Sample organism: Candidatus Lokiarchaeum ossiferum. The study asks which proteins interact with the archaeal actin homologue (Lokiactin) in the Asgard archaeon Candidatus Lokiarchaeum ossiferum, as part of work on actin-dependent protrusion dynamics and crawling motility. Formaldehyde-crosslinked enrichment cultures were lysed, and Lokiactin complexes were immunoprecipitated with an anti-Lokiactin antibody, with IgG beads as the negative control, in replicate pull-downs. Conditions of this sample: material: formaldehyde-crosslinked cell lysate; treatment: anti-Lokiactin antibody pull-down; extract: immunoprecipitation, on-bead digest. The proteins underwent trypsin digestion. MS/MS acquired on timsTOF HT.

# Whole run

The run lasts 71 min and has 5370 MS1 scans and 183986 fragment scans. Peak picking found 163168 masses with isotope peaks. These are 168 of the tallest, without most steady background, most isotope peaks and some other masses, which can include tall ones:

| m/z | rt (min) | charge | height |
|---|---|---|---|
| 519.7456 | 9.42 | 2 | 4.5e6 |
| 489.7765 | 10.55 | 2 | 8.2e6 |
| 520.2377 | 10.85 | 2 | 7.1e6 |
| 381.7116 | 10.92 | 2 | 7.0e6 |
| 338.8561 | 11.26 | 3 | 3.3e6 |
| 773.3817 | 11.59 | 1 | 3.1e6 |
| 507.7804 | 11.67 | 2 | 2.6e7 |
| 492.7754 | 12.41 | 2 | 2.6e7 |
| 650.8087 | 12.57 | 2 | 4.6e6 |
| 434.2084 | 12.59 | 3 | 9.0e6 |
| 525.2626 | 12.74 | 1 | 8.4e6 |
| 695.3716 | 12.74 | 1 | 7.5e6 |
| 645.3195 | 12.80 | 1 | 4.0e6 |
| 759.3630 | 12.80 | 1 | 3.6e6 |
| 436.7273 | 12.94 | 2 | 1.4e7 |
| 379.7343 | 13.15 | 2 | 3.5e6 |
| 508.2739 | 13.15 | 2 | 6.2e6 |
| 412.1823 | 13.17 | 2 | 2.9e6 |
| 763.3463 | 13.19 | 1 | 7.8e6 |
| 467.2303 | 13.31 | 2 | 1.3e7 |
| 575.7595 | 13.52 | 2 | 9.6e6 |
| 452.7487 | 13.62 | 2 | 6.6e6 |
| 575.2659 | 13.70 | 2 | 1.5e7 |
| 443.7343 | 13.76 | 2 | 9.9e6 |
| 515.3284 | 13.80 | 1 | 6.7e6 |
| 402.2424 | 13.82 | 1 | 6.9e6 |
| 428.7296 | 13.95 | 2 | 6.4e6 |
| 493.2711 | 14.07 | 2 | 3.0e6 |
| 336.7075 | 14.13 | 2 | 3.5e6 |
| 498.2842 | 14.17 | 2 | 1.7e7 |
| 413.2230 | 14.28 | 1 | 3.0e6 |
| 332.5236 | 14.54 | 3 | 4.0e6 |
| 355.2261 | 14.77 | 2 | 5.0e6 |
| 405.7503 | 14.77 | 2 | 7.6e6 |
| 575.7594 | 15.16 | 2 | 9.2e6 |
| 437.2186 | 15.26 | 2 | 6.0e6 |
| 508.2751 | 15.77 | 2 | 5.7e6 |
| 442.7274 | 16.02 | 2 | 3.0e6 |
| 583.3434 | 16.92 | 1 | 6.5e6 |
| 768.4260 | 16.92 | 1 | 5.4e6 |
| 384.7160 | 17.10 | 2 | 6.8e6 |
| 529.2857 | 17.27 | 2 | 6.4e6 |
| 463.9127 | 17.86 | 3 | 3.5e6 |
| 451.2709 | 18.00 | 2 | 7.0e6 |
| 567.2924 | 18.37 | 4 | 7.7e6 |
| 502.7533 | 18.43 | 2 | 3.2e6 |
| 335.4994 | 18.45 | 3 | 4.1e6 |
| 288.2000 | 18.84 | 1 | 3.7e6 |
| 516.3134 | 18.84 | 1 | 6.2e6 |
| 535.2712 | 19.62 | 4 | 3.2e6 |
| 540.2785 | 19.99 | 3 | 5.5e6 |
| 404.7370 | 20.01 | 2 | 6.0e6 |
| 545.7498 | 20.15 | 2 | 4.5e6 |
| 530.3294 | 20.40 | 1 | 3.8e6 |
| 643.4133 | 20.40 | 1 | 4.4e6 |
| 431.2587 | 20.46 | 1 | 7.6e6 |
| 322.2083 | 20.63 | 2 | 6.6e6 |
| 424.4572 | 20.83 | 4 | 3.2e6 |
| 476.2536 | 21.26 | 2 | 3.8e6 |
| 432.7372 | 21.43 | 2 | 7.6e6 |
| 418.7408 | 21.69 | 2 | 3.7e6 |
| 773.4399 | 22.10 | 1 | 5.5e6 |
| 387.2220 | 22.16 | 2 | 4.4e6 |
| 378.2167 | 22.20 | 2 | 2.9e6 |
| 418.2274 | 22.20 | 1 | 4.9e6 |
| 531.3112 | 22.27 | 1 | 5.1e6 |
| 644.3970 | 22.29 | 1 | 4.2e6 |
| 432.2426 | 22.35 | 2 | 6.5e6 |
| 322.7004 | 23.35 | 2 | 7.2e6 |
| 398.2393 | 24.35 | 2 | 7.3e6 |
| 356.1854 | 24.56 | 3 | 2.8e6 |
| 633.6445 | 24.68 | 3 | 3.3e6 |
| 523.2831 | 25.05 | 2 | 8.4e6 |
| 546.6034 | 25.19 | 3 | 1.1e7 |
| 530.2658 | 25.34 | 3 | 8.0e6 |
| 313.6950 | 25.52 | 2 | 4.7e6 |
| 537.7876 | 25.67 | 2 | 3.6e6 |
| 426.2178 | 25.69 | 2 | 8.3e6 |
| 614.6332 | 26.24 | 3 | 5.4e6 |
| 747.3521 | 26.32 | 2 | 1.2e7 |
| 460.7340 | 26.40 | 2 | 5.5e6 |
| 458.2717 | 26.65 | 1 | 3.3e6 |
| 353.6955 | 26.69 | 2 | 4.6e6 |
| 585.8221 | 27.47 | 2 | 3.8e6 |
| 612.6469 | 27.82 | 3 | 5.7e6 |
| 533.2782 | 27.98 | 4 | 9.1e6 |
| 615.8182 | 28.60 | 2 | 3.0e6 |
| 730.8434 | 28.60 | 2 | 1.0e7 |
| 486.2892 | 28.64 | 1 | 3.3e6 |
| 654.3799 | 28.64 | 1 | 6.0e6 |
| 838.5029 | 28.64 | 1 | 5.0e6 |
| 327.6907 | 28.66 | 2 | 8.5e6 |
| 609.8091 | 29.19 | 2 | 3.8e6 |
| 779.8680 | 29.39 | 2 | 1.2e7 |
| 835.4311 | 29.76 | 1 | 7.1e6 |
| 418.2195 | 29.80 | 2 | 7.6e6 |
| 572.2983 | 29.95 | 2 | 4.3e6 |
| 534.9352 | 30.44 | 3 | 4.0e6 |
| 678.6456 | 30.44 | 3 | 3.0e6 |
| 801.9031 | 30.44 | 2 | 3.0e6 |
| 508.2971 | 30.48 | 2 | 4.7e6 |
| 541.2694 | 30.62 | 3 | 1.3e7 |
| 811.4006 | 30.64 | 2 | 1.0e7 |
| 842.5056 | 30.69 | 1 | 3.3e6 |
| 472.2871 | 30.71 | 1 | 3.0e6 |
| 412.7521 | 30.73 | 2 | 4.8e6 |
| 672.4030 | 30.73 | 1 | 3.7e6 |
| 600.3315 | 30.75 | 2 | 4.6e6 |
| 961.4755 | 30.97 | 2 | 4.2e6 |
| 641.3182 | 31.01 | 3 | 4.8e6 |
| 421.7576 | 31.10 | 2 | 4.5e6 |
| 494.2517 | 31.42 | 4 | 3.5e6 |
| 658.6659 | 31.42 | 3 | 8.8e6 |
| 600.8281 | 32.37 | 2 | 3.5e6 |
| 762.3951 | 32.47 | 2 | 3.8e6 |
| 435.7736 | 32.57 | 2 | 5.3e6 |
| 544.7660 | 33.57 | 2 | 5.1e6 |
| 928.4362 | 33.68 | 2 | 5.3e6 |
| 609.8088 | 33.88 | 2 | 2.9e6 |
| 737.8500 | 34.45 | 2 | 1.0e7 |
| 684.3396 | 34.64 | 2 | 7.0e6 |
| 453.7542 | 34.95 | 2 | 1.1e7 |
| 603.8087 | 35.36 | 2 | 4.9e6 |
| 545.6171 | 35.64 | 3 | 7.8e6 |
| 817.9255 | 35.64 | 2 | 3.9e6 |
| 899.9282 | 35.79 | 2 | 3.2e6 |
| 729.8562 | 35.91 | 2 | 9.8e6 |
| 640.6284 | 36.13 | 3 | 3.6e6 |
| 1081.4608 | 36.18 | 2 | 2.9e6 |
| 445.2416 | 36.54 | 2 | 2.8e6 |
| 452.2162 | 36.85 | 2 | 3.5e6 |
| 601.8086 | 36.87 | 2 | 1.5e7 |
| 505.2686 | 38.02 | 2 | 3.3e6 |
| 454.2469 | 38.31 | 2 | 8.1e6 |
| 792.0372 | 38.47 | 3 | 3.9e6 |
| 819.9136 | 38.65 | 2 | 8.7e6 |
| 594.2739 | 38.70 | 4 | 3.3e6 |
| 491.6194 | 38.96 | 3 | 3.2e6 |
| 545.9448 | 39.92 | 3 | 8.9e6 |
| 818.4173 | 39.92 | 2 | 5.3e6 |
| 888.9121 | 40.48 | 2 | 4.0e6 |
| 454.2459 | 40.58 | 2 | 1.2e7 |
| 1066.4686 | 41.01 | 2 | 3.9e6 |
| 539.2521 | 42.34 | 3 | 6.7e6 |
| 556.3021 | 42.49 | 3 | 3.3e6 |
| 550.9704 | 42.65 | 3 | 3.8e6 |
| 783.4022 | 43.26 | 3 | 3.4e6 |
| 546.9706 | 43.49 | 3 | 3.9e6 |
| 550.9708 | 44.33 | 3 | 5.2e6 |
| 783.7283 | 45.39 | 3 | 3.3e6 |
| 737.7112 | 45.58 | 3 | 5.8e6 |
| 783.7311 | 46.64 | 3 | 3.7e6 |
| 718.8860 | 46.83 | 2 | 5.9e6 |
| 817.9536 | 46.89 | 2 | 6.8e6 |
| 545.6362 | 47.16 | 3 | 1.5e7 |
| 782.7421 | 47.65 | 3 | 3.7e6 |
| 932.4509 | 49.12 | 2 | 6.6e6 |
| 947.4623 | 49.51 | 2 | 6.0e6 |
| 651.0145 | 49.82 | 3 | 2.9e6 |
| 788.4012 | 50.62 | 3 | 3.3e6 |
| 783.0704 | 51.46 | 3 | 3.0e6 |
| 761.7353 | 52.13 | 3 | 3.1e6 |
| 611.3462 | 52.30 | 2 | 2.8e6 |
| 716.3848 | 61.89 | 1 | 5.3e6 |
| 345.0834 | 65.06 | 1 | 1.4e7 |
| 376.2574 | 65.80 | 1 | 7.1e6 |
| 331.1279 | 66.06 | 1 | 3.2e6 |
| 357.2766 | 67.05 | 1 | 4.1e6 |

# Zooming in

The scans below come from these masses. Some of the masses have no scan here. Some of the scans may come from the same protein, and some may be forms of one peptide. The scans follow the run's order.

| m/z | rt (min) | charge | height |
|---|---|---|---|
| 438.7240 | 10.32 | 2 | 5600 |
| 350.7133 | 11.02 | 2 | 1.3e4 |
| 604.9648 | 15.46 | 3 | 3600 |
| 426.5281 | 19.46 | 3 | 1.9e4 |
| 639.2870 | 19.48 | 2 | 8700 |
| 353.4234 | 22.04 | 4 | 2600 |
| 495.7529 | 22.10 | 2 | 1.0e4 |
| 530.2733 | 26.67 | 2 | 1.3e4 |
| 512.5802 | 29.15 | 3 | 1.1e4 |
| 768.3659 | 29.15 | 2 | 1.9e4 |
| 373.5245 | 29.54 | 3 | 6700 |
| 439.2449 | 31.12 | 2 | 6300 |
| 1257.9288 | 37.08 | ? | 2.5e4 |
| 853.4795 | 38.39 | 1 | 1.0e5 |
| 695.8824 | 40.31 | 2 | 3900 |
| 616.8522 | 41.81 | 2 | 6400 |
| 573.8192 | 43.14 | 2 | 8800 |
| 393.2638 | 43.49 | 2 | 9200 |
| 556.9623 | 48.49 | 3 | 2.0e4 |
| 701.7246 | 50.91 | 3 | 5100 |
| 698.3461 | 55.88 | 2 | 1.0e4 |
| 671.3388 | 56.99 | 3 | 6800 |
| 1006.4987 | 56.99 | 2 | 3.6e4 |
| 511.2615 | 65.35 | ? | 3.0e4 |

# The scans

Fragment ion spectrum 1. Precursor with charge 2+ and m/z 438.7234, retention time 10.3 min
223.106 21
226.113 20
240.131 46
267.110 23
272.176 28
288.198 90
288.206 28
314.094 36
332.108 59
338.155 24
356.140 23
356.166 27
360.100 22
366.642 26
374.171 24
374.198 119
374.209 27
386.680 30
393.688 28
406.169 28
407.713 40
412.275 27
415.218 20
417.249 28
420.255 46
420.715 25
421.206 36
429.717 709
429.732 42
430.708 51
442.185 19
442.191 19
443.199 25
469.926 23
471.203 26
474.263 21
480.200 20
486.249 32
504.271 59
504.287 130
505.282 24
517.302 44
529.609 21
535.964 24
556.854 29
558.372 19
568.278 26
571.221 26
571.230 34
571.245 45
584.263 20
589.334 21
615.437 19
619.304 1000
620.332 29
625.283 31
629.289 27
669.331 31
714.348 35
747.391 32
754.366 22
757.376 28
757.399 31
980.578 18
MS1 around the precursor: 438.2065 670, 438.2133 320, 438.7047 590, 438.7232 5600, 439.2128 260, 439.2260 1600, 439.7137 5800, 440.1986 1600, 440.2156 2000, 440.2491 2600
Best hit: EKDSEIR - 98%
Protein: Glutamyl-tRNA(Gln) amidotransferase subunit E (gatE, A0ABY6HRA0)
Fragment ions: b2-18 = 240.131; y2 = 288.206; DSE internal = 332.108; b3-17 = 356.140; y6^2 = 374.209; y3 = 417.249; prec-18^2 = 429.717; b4-18 = 442.191; y4 = 504.271; b5-18 = 571.230; y5 = 619.304; y6 = 747.391

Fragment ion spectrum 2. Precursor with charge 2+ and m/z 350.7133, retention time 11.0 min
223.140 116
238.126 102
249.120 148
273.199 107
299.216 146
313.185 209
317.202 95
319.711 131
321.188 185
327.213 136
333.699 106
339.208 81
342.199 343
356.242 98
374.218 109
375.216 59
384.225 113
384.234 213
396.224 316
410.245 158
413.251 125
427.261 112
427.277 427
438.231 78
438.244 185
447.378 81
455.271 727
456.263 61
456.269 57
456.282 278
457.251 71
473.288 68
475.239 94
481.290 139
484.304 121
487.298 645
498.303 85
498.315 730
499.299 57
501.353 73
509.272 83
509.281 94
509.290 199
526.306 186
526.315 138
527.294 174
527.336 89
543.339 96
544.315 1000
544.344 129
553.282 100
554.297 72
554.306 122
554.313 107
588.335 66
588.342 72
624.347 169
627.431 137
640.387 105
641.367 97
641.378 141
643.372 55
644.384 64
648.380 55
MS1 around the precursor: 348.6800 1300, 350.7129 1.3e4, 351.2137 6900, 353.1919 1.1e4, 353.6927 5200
Best hit: RGIGAAR - 99%
Protein: Glutamyl-tRNA(Gln) amidotransferase subunit E (gatE, A0ABY6HRA0)
Fragment ions: a3 = 299.216; IGAA internal = 313.185; b3 = 327.213; prec-17^2 = 342.199; a4 = 356.242; y4 = 374.218; b4 = 384.234; a5 = 427.277; b5-17 = 438.244; b5 = 455.271; y5 = 487.298; a6 = 498.315; b6-17 = 509.281; b6 = 526.306; y6-17 = 527.294; y6 = 544.315

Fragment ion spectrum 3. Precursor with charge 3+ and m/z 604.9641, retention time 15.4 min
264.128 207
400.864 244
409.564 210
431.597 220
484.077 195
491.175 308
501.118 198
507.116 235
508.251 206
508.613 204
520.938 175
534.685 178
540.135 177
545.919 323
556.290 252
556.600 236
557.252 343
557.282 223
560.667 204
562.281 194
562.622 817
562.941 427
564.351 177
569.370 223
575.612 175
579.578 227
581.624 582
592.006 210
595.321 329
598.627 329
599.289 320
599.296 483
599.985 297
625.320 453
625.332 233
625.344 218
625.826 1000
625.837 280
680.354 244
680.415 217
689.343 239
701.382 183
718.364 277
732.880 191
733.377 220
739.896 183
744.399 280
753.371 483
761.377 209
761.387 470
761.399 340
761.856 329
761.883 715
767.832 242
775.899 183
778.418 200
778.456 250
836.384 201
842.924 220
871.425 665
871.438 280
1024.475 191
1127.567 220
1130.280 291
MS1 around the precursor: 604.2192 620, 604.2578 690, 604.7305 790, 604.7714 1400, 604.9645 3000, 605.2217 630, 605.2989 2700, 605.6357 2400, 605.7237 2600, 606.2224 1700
Best hit: AGYGSQPKPIQHNQC(+57.02)K - 90%
Protein: Large ribosomal subunit protein eL42 (rpl44e, A0ABY6HP30)
Fragment ions: y14^3 = 562.281; prec-17^3 = 599.289; y10^2 = 625.332; y10^2 isotope = 625.837; y11^2 = 689.343; y12^2 = 732.880; y12^2 isotope = 733.377; y13^2 = 761.387; y13^2 isotope = 761.883; y14^2 = 842.924; y15^2 = 871.425; b11 = 1127.567

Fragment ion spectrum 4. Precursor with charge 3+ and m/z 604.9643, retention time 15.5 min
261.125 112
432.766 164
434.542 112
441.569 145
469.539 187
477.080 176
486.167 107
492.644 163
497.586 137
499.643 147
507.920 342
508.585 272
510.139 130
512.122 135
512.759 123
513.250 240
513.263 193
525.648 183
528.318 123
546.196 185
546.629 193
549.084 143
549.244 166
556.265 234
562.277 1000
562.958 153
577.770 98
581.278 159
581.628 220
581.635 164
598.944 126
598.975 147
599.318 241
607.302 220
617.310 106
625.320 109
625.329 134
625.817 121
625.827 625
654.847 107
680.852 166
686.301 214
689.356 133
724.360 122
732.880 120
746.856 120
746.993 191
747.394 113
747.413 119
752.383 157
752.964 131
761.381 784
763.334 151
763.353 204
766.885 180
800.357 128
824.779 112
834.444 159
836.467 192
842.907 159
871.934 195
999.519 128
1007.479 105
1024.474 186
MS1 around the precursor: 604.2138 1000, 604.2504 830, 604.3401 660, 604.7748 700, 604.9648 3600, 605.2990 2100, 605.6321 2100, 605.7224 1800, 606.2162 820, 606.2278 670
The same precursor as scan 3 and at about the same time. Shared peaks include that scan's y10^2, y11^2, y12^2, y13^2, y14^2 and y14^3.
Best hit: AGYGSQPKPIQHNQC(+57.02)K - 99%
Protein: Large ribosomal subunit protein eL42 (rpl44e, A0ABY6HP30)
Fragment ions: y8^2 = 512.759; y4 = 549.244; y14^3 = 562.277; y10^2 = 625.329; b13-18^2 = 680.852; y5 = 686.301; y11^2 = 689.356; y12-17^2 = 724.360; y12^2 = 732.880; y13-18^2 = 752.383; y13^2 = 761.381; y14^2 = 842.907; b10 = 999.519; y8-17 = 1007.479

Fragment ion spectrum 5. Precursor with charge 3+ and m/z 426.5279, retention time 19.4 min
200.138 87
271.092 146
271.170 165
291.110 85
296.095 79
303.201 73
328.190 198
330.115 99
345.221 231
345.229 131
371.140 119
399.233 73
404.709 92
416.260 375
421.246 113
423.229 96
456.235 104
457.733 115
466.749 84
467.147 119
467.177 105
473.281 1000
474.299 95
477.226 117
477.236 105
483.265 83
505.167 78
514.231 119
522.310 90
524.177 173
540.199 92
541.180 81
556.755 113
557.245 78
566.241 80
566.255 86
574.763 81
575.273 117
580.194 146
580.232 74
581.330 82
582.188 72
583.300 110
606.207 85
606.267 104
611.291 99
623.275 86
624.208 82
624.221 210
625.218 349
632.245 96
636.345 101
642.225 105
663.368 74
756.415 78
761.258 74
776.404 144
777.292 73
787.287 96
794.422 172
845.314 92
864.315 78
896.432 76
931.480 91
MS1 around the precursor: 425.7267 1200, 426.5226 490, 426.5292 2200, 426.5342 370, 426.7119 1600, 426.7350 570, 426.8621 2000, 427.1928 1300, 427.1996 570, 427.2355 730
Best hit: EC(+57.02)GHGTYGAGLR - 99%
Protein: Large ribosomal subunit protein eL42 (rpl44e, A0ABY6HP30)
Fragment ions: b5^2 = 271.092; y3 = 345.221; y4-17 = 399.233; y4 = 416.260; y9-17^2 = 457.733; b9^2 = 467.177; y5 = 473.281; b5 = 541.180; y11-17^2 = 566.255; y11^2 = 574.763; b6-18 = 624.221; y6 = 636.345; b6 = 642.225; y8-18 = 776.404; b7-18 = 787.287; y8 = 794.422; y9 = 931.480

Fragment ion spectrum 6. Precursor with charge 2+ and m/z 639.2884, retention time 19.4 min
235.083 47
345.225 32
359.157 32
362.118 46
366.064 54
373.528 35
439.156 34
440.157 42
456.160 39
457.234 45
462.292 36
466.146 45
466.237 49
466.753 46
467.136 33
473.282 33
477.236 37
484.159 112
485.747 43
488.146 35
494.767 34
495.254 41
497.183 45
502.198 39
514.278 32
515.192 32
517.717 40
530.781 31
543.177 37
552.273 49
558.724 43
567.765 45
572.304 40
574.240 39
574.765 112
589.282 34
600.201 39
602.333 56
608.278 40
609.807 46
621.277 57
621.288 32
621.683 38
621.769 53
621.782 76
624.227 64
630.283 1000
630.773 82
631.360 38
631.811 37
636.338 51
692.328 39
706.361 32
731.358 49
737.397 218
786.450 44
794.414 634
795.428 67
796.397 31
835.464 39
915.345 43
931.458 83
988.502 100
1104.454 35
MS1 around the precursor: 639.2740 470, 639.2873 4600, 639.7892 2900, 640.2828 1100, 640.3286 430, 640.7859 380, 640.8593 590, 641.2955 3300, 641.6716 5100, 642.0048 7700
The same neutral mass as scan 5, in a different charge state and at about the same time. Recurring here: that scan's y3, y5, y6, y8 and y11^2.
Best hit: EC(+57.02)GHGTYGAGLR - 99%
Protein: Large ribosomal subunit protein eL42 (rpl44e, A0ABY6HP30)
Fragment ions: y3 = 345.225; y9-18^2 = 457.234; b4-18 = 466.146; y9^2 = 466.237; y5 = 473.282; b4 = 484.159; y10-18^2 = 485.747; y11^2 = 574.765; b6-18 = 624.227; prec-18^2 = 630.283; prec-17^2 = 630.773; y6 = 636.338; y7 = 737.397; y8 = 794.414; b9-18 = 915.345; y9 = 931.458; y10 = 988.502

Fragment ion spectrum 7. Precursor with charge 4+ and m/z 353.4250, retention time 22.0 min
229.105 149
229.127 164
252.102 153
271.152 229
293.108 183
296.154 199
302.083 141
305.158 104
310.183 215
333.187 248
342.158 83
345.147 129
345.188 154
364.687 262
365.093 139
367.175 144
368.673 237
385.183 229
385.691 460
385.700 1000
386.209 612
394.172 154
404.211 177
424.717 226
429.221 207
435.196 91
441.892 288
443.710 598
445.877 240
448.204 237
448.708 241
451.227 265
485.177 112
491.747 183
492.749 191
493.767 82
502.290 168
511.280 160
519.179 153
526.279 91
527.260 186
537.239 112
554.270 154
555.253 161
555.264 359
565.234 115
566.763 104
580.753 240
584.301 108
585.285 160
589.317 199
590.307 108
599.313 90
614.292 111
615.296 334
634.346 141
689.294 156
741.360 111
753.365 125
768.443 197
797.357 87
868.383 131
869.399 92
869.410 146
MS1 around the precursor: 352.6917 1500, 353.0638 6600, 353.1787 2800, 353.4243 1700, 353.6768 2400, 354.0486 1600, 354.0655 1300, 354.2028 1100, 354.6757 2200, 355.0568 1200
Best hit: SNRAPDYRFER - 99%
Protein: Glutamyl-tRNA(Gln) amidotransferase subunit E (gatE, A0ABY6HRA0)
Fragment ions: y5^2 = 385.700; b7-17^2 = 394.172; b4 = 429.221; DYR internal = 435.196; y10^3 = 441.892; y3 = 451.227; y7^2 = 491.747; b5 = 526.279; y8^2 = 527.260; b9^2 = 554.270; y4-18 = 589.317; y4-17 = 590.307; y5-17 = 753.365; y6-17 = 868.383

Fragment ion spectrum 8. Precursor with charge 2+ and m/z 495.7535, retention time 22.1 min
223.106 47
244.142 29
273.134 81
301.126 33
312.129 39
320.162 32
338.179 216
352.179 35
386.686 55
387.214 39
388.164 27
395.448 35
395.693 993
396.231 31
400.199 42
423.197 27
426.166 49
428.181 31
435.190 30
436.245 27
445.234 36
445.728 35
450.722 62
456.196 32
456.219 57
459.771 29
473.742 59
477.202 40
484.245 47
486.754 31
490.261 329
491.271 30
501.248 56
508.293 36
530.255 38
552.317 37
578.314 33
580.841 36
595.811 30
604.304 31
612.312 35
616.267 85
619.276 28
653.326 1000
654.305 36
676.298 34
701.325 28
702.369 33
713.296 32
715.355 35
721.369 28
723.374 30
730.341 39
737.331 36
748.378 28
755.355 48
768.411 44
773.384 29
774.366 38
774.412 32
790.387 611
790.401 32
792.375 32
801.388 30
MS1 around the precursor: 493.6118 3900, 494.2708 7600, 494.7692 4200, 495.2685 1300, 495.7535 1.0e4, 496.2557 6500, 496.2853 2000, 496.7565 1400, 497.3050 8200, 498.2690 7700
Best hit: TVHYSLDR - 95%
Protein: Glutamyl-tRNA(Gln) amidotransferase subunit E (gatE, A0ABY6HRA0)
Fragment ions: b3 = 338.179; y6-18^2 = 386.686; HYS internal = 388.164; y6^2 = 395.693; VHY internal = 400.199; y7^2 = 445.234; prec-18^2 = 486.754; y4 = 490.261; b4 = 501.248; y5 = 653.326; y6 = 790.387

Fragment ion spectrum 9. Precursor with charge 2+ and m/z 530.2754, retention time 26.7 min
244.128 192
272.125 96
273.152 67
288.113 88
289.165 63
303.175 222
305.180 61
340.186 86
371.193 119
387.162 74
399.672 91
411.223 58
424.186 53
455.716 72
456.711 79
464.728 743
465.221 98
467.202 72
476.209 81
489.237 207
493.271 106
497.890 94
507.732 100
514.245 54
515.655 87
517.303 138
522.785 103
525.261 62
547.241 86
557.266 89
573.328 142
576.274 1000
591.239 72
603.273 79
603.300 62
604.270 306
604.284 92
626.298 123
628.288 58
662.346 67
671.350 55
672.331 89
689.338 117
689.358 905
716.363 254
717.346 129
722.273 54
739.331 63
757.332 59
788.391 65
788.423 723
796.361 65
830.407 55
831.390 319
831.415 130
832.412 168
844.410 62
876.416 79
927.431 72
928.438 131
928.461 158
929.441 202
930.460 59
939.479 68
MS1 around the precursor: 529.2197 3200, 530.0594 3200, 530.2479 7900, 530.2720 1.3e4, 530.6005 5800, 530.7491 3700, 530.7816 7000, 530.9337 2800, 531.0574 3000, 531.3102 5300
Best hit: DGVVLATDNR - 90%
Protein: Proteasome subunit beta (psmB, A0ABY6HV70)
Fragment ions: a3 = 244.128; b3 = 272.125; y2 = 289.165; b4 = 371.193; y3-17 = 387.162; y5 = 576.274; y6-18 = 671.350; y6-17 = 672.331; y6 = 689.358; y7 = 788.423

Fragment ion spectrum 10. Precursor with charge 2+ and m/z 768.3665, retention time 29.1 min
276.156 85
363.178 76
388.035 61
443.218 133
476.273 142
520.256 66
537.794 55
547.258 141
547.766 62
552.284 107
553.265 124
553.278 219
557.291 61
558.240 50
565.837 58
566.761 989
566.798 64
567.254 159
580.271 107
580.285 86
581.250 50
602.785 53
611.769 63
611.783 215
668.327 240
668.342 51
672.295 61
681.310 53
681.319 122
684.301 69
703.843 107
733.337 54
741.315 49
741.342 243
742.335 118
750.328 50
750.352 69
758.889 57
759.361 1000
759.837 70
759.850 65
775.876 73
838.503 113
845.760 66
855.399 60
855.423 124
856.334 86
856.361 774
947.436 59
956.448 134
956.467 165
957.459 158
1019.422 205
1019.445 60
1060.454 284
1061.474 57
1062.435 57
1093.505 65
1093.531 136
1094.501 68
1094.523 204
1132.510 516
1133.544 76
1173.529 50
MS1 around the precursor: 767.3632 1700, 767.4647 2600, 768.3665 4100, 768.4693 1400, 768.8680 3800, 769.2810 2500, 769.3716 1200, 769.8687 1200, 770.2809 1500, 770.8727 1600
Best hit: EALEHTYTDLSEK - 99%
Protein: Glutamyl-tRNA(Gln) amidotransferase subunit E (gatE, A0ABY6HRA0)
Fragment ions: y2 = 276.156; b4 = 443.218; y4 = 476.273; y9^2 = 547.258; b5 = 580.271; y10-18^2 = 602.785; y10^2 = 611.783; y11^2 = 668.327; b6 = 681.319; y12^2 = 703.843; prec-18^2 = 759.361; prec-17^2 = 759.850; y7 = 855.399; y8 = 956.448; y8 isotope = 957.459; b9 = 1060.454; y9 = 1093.505; y9 isotope = 1094.501; b10 = 1173.529

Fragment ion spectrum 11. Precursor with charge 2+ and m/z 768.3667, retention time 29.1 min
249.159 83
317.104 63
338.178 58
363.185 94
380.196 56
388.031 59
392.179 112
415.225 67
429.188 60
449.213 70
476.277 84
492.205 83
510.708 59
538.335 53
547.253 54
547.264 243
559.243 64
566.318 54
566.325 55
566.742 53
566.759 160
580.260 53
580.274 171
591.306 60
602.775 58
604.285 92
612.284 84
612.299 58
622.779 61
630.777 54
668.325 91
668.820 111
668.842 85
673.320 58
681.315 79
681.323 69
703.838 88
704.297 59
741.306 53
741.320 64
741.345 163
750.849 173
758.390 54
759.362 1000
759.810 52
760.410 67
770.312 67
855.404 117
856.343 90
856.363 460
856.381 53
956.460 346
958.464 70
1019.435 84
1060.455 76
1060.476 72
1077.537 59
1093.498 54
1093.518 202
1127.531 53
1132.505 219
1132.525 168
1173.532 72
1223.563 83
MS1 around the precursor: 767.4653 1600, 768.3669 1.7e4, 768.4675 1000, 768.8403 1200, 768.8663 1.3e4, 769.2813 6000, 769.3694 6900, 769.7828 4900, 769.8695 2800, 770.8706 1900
Same precursor as scan 10 and at about the same time. Recurring here: scan 10's b10, y4, y7, y8, y9, y9^2, y11^2 and y12^2.
Best hit: EALEHTYTDLSEK - 99%
Protein: Glutamyl-tRNA(Gln) amidotransferase subunit E (gatE, A0ABY6HRA0)
Fragment ions: y3 = 363.185; LEH internal = 380.196; y4 = 476.277; y9^2 = 547.264; b5 = 580.274; y5 = 591.306; y10-18^2 = 602.775; y11^2 = 668.325; b6 = 681.323; y12^2 = 703.838; prec-18^2 = 759.362; y7 = 855.404; y8 = 956.460; b9 = 1060.455; y9 = 1093.518; b10 = 1173.532

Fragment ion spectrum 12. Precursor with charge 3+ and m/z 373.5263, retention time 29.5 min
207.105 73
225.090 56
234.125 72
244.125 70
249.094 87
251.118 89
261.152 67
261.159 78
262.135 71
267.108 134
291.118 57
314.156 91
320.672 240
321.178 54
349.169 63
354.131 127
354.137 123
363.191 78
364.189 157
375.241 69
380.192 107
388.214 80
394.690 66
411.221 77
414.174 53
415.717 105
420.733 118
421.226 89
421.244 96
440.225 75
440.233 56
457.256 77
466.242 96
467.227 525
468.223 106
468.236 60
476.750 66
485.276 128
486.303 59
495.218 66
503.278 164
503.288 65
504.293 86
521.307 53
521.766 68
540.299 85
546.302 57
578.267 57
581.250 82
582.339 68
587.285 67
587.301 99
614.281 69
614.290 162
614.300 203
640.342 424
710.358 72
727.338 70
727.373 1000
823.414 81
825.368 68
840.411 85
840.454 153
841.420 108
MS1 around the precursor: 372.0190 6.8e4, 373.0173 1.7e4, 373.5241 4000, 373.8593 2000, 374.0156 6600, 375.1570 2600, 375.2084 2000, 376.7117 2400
Best hit: MFLSHEINK - 99%
Protein: Glutamyl-tRNA(Gln) amidotransferase subunit E (gatE, A0ABY6HRA0)
Fragment ions: y2-17 = 244.125; a2 = 251.118; y2 = 261.159; y5^2 = 320.672; SHE internal = 354.137; y6^2 = 364.189; HEI internal = 380.192; y7^2 = 420.733; LSHE internal = 467.227; y4-18 = 485.276; y4 = 503.278; y5 = 640.342; y6-17 = 710.358; y6 = 727.373; b7-18 = 840.411; y7 = 840.454

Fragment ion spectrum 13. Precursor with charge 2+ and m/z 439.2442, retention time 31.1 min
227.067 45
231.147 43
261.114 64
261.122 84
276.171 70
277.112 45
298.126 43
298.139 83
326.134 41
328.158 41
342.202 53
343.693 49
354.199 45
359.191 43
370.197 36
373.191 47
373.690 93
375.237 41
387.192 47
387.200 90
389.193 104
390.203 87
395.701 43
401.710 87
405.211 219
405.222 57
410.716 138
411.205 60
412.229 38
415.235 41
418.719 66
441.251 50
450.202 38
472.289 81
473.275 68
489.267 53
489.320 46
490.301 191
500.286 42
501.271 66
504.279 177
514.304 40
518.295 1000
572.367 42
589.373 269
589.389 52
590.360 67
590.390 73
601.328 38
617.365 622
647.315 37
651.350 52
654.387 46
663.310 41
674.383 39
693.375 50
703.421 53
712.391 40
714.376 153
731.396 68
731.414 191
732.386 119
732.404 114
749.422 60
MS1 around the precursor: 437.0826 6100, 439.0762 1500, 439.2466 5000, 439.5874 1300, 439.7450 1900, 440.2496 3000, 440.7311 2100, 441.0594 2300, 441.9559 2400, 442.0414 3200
Best hit: KFELVNQ - 80%
Protein: Large ribosomal subunit protein eL42 (rpl44e, A0ABY6HP30), if the peptide is right
Fragment ions: y2 = 261.122; b2 = 276.171; ELV internal = 342.202; b3-18 = 387.200; FEL internal = 390.203; b3 = 405.211; y4 = 473.275; FELV internal = 489.267; a4 = 490.301; b4-18 = 500.286; b4-17 = 501.271; b4 = 518.295; a5 = 589.373; b5 = 617.365; b6-17 = 714.376; b6 = 731.414

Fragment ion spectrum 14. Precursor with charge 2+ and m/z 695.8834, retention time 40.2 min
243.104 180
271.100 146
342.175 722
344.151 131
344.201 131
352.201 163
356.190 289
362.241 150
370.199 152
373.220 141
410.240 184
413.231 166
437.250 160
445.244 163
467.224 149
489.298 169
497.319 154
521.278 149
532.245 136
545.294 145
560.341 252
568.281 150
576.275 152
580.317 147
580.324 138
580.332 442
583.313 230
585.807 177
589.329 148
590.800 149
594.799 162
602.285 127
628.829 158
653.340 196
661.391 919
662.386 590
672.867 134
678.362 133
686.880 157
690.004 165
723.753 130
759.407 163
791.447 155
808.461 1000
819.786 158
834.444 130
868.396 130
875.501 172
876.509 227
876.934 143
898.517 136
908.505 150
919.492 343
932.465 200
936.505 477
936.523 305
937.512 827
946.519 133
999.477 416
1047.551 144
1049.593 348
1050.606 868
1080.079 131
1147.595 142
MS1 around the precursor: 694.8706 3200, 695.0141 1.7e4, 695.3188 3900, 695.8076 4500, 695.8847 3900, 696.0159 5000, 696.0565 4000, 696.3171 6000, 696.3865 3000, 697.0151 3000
Best hit: VNQLQFTAQTLK - 99%
Protein: Zinc-ribbon domain-containing protein (NEF87_004026, A0ABY6HW44)
Fragment ions: b3 = 342.175; NQL internal = 356.190; b4-18 = 437.250; y4 = 489.298; y5 = 560.341; y10-18^2 = 580.324; b5 = 583.313; y10^2 = 589.329; y6 = 661.391; prec-18^2 = 686.880; y7 = 808.461; y8-17 = 919.492; y8 = 936.523; y9 = 1049.593

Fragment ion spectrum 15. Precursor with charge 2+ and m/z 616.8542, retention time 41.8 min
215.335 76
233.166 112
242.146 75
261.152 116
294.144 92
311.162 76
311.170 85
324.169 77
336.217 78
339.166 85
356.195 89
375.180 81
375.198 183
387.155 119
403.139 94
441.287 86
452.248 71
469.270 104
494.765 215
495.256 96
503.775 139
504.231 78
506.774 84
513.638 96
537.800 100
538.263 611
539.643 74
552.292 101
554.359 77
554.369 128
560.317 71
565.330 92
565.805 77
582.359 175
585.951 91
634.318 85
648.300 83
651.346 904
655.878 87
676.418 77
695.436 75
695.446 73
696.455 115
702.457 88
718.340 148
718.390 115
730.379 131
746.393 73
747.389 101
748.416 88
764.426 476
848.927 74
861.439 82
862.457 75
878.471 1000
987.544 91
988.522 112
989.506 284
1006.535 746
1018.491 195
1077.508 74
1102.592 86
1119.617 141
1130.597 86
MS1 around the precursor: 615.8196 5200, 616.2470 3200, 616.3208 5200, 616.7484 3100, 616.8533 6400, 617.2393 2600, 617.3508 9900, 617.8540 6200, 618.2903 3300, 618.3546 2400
Best hit: LLQNILYNNK - 99%
Protein: Proteasome subunit beta (psmB, A0ABY6HV70)
Fragment ions: y2 = 261.152; LQN internal = 356.195; y3 = 375.198; b4-17 = 452.248; b4 = 469.270; y8-17^2 = 495.256; y8^2 = 503.775; y4 = 538.263; a5 = 554.369; y9^2 = 560.317; b5-17 = 565.330; b5 = 582.359; y5-17 = 634.318; y5 = 651.346; b6 = 695.446; y6 = 764.426; y7-17 = 861.439; y7 = 878.471; y8-17 = 989.506; y8 = 1006.535; y9-17 = 1102.592; y9 = 1119.617

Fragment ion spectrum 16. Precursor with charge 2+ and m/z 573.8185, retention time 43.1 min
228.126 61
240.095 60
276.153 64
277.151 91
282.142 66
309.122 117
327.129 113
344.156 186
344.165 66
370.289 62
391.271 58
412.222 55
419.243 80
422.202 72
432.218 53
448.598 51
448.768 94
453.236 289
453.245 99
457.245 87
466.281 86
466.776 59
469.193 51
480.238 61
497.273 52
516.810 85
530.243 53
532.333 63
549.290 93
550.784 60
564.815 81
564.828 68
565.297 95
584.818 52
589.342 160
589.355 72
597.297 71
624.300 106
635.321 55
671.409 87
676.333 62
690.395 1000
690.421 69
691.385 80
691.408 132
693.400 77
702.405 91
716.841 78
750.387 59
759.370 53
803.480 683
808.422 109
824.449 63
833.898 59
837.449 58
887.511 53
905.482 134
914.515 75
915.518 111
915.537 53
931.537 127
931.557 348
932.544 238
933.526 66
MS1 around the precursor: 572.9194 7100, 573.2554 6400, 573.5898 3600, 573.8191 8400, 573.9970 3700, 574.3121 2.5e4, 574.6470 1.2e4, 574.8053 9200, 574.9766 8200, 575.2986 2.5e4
Best hit: TNQITGILMR - 99%
Protein: Glutamyl-tRNA(Gln) amidotransferase subunit E (gatE, A0ABY6HRA0)
Fragment ions: b3-17 = 327.129; b3 = 344.156; y3 = 419.243; prec-18^2 = 564.815; b6-18 = 597.297; y6 = 690.395; y7 = 803.480; b8-17 = 824.449; y8-17 = 914.515; y8 = 931.537

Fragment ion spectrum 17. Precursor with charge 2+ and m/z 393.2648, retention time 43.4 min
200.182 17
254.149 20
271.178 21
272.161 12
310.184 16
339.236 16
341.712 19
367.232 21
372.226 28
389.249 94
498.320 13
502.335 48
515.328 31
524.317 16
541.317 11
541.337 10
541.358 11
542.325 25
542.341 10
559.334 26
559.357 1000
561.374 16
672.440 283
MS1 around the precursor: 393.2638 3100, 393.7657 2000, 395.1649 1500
Best hit: LIGLTLR - 99%
Protein: Glutamyl-tRNA(Gln) amidotransferase subunit E (gatE, A0ABY6HRA0)
Fragment ions: GLT-18 internal = 254.149; y2-17 = 271.178; GLT internal = 272.161; y3-17 = 372.226; y3 = 389.249; y4 = 502.335; y5-17 = 542.325; y5 = 559.357; y6 = 672.440

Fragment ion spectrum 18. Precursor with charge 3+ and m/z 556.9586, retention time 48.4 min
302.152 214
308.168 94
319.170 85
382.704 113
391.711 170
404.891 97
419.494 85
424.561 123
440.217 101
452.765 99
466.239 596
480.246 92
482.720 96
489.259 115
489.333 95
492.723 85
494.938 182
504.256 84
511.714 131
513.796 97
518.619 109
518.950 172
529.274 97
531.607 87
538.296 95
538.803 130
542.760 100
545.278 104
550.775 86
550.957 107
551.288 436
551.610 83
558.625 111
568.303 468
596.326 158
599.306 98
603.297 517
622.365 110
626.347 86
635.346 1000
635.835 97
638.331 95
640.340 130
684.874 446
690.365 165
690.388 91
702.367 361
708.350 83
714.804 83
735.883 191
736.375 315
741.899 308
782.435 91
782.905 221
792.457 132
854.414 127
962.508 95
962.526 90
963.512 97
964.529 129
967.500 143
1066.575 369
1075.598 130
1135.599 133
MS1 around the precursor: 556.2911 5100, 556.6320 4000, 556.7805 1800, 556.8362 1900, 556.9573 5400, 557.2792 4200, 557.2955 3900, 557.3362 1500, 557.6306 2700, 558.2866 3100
Best hit: DANVGHLFLVHFSGR - 99%
Protein: Ribonuclease Z (rnz, A0ABY6HND0)
Fragment ions: y5^2 = 302.152; GHL internal = 308.168; y3 = 319.170; y4 = 466.239; y13^3 = 494.938; y9^2 = 538.296; prec-18^3 = 550.957; prec-17^3 = 551.288; y5 = 603.297; y11-18^2 = 626.347; y11^2 = 635.346; y12^2 = 684.874; y6 = 702.367; y13^2 = 741.899; b8 = 854.414; y8 = 962.526; b9 = 967.500; b10 = 1066.575; y9 = 1075.598

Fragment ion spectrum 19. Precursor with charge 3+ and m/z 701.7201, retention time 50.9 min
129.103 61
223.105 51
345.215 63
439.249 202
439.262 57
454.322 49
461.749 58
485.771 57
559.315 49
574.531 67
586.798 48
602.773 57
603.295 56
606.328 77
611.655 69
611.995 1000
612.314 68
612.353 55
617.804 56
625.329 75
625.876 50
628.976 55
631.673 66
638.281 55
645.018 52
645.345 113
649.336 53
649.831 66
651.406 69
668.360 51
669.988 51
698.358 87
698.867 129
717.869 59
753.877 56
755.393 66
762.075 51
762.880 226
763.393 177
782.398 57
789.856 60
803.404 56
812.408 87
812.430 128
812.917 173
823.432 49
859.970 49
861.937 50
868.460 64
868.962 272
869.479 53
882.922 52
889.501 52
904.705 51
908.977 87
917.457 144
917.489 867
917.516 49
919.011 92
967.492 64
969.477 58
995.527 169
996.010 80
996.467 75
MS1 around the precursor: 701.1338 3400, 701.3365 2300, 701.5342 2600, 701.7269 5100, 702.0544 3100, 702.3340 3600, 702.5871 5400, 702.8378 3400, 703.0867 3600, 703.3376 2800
Best hit: LGVPLVEVITDHRDVDTPK - 99%
Protein: Glutamyl-tRNA(Gln) amidotransferase subunit E (gatE, A0ABY6HRA0)
Fragment ions: y1-18 = 129.103; y3 = 345.215; y5 = 559.315; y16^3 = 611.995; y17^3 = 645.018; PLVEVI internal = 651.406; y12^2 = 698.358; y13-18^2 = 753.877; y13^2 = 762.880; y14-18^2 = 803.404; y14^2 = 812.430; y15-18^2 = 859.970; y15^2 = 868.962; y16-17^2 = 908.977; y16^2 = 917.489; y8 = 967.492; y18^2 = 995.527

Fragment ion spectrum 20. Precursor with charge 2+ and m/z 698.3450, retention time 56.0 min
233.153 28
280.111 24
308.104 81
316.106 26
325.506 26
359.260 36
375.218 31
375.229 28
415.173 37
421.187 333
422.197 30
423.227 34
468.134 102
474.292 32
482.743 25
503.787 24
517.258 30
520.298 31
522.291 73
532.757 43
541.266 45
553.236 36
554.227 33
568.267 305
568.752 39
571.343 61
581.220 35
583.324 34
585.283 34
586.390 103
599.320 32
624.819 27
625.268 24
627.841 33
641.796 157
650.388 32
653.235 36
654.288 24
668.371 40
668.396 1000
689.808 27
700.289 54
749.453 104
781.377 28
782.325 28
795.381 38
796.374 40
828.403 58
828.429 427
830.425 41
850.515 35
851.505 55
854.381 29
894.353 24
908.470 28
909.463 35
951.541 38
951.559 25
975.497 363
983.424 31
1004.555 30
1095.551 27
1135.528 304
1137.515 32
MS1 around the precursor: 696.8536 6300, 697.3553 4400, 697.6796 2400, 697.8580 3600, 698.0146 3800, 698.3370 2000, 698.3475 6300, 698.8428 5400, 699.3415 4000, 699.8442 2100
Best hit: LFC(+57.02)FC(+57.02)PPDLVK - 99%
Protein: Glutamyl-tRNA(Gln) amidotransferase subunit E (gatE, A0ABY6HRA0)
Fragment ions: FC(+57.02)-28 internal = 280.111; FC(+57.02) internal = 308.104; y3 = 359.260; b3 = 421.187; C(+57.02)FC(+57.02) internal = 468.134; y4 = 474.292; PPDLV internal = 522.291; b4 = 568.267; y5 = 571.343; y10^2 = 641.796; y6-18 = 650.388; y6 = 668.396; y7 = 828.429; y8 = 975.497; y9 = 1135.528

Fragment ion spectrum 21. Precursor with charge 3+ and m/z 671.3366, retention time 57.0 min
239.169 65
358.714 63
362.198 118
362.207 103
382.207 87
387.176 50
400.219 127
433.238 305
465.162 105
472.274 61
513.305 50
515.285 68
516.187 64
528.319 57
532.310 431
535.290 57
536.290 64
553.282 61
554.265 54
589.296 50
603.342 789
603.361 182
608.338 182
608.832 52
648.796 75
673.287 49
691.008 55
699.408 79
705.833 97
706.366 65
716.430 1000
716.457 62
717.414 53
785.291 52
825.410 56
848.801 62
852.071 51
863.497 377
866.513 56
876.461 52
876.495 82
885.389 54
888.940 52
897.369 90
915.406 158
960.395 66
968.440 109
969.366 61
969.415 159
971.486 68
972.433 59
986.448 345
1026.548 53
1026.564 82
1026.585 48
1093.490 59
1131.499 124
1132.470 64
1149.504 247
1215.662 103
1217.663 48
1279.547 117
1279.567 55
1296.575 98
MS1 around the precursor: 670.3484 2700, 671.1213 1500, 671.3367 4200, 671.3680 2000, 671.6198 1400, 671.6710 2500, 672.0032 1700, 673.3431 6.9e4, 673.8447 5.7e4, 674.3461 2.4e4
Best hit: TALNLGDDDAYFLAVASQK - 99%
Protein: Glutamyl-tRNA(Gln) amidotransferase subunit E (gatE, A0ABY6HRA0)
Fragment ions: y7^2 = 358.714; y3 = 362.207; b4-18 = 382.207; b4 = 400.219; y4 = 433.238; DDAY internal = 465.162; b5 = 513.305; y5-17 = 515.285; y5 = 532.310; y6 = 603.342; y7-17 = 699.408; y7 = 716.430; y8 = 863.497; b9 = 915.406; b10-18 = 968.440; b10-17 = 969.415; b10 = 986.448; y9 = 1026.564; b11-18 = 1131.499; b11-17 = 1132.470; b11 = 1149.504; b12-17 = 1279.547; b12 = 1296.575

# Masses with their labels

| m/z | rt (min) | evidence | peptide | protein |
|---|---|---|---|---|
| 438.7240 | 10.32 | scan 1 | EKDSEIR | gatE |
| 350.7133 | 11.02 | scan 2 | RGIGAAR | gatE |
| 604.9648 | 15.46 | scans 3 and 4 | AGYGSQPKPIQHNQC(+57.02)K | rpl44e |
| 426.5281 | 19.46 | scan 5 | EC(+57.02)GHGTYGAGLR | rpl44e |
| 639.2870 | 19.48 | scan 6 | EC(+57.02)GHGTYGAGLR | rpl44e |
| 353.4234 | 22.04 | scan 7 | SNRAPDYRFER | gatE |
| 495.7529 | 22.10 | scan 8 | TVHYSLDR | gatE |
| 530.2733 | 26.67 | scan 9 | DGVVLATDNR | psmB |
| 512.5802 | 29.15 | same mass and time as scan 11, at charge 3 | EALEHTYTDLSEK | gatE |
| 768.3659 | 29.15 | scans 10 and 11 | EALEHTYTDLSEK | gatE |
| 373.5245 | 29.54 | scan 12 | MFLSHEINK | gatE |
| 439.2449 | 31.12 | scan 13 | KFELVNQ (uncertain) | rpl44e, if the peptide is right |
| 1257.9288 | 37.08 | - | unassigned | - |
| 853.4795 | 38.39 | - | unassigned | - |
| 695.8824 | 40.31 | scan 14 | VNQLQFTAQTLK | Zinc-ribbon domain-containing protein (A0ABY6HW44) |
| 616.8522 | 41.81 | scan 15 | LLQNILYNNK | psmB |
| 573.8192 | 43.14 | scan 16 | TNQITGILMR | gatE |
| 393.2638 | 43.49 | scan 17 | LIGLTLR | gatE |
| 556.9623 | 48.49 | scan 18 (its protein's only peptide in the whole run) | DANVGHLFLVHFSGR | rnz (rests on one peptide) |
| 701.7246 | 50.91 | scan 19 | LGVPLVEVITDHRDVDTPK | gatE |
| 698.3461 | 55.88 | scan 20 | LFC(+57.02)FC(+57.02)PPDLVK | gatE |
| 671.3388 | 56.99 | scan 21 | TALNLGDDDAYFLAVASQK | gatE |
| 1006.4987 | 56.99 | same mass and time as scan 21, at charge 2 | TALNLGDDDAYFLAVASQK | gatE |
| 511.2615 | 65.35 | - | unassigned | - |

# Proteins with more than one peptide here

- Scans 1, 2, 7, 8, 10, 11, 12, 16, 17, 19, 20 and 21: 11 peptides of Glutamyl-tRNA(Gln) amidotransferase subunit E (gatE, A0ABY6HRA0). These scans cover residues 32-53, 183-209, 217-223, 230-236, 289-301, 352-360, 382-407 and 632-641 of its 664 residues.
- Scans 3, 4, 5 and 6: 2 peptides of Large ribosomal subunit protein eL42 (rpl44e, A0ABY6HP30). These scans cover residues 45-60 and 73-84 of its 93 residues. Scan 13 may belong here too.
- Scans 9 and 15: 2 peptides of Proteasome subunit beta (psmB, A0ABY6HV70). These scans cover residues 49-58 and 121-130 of its 257 residues.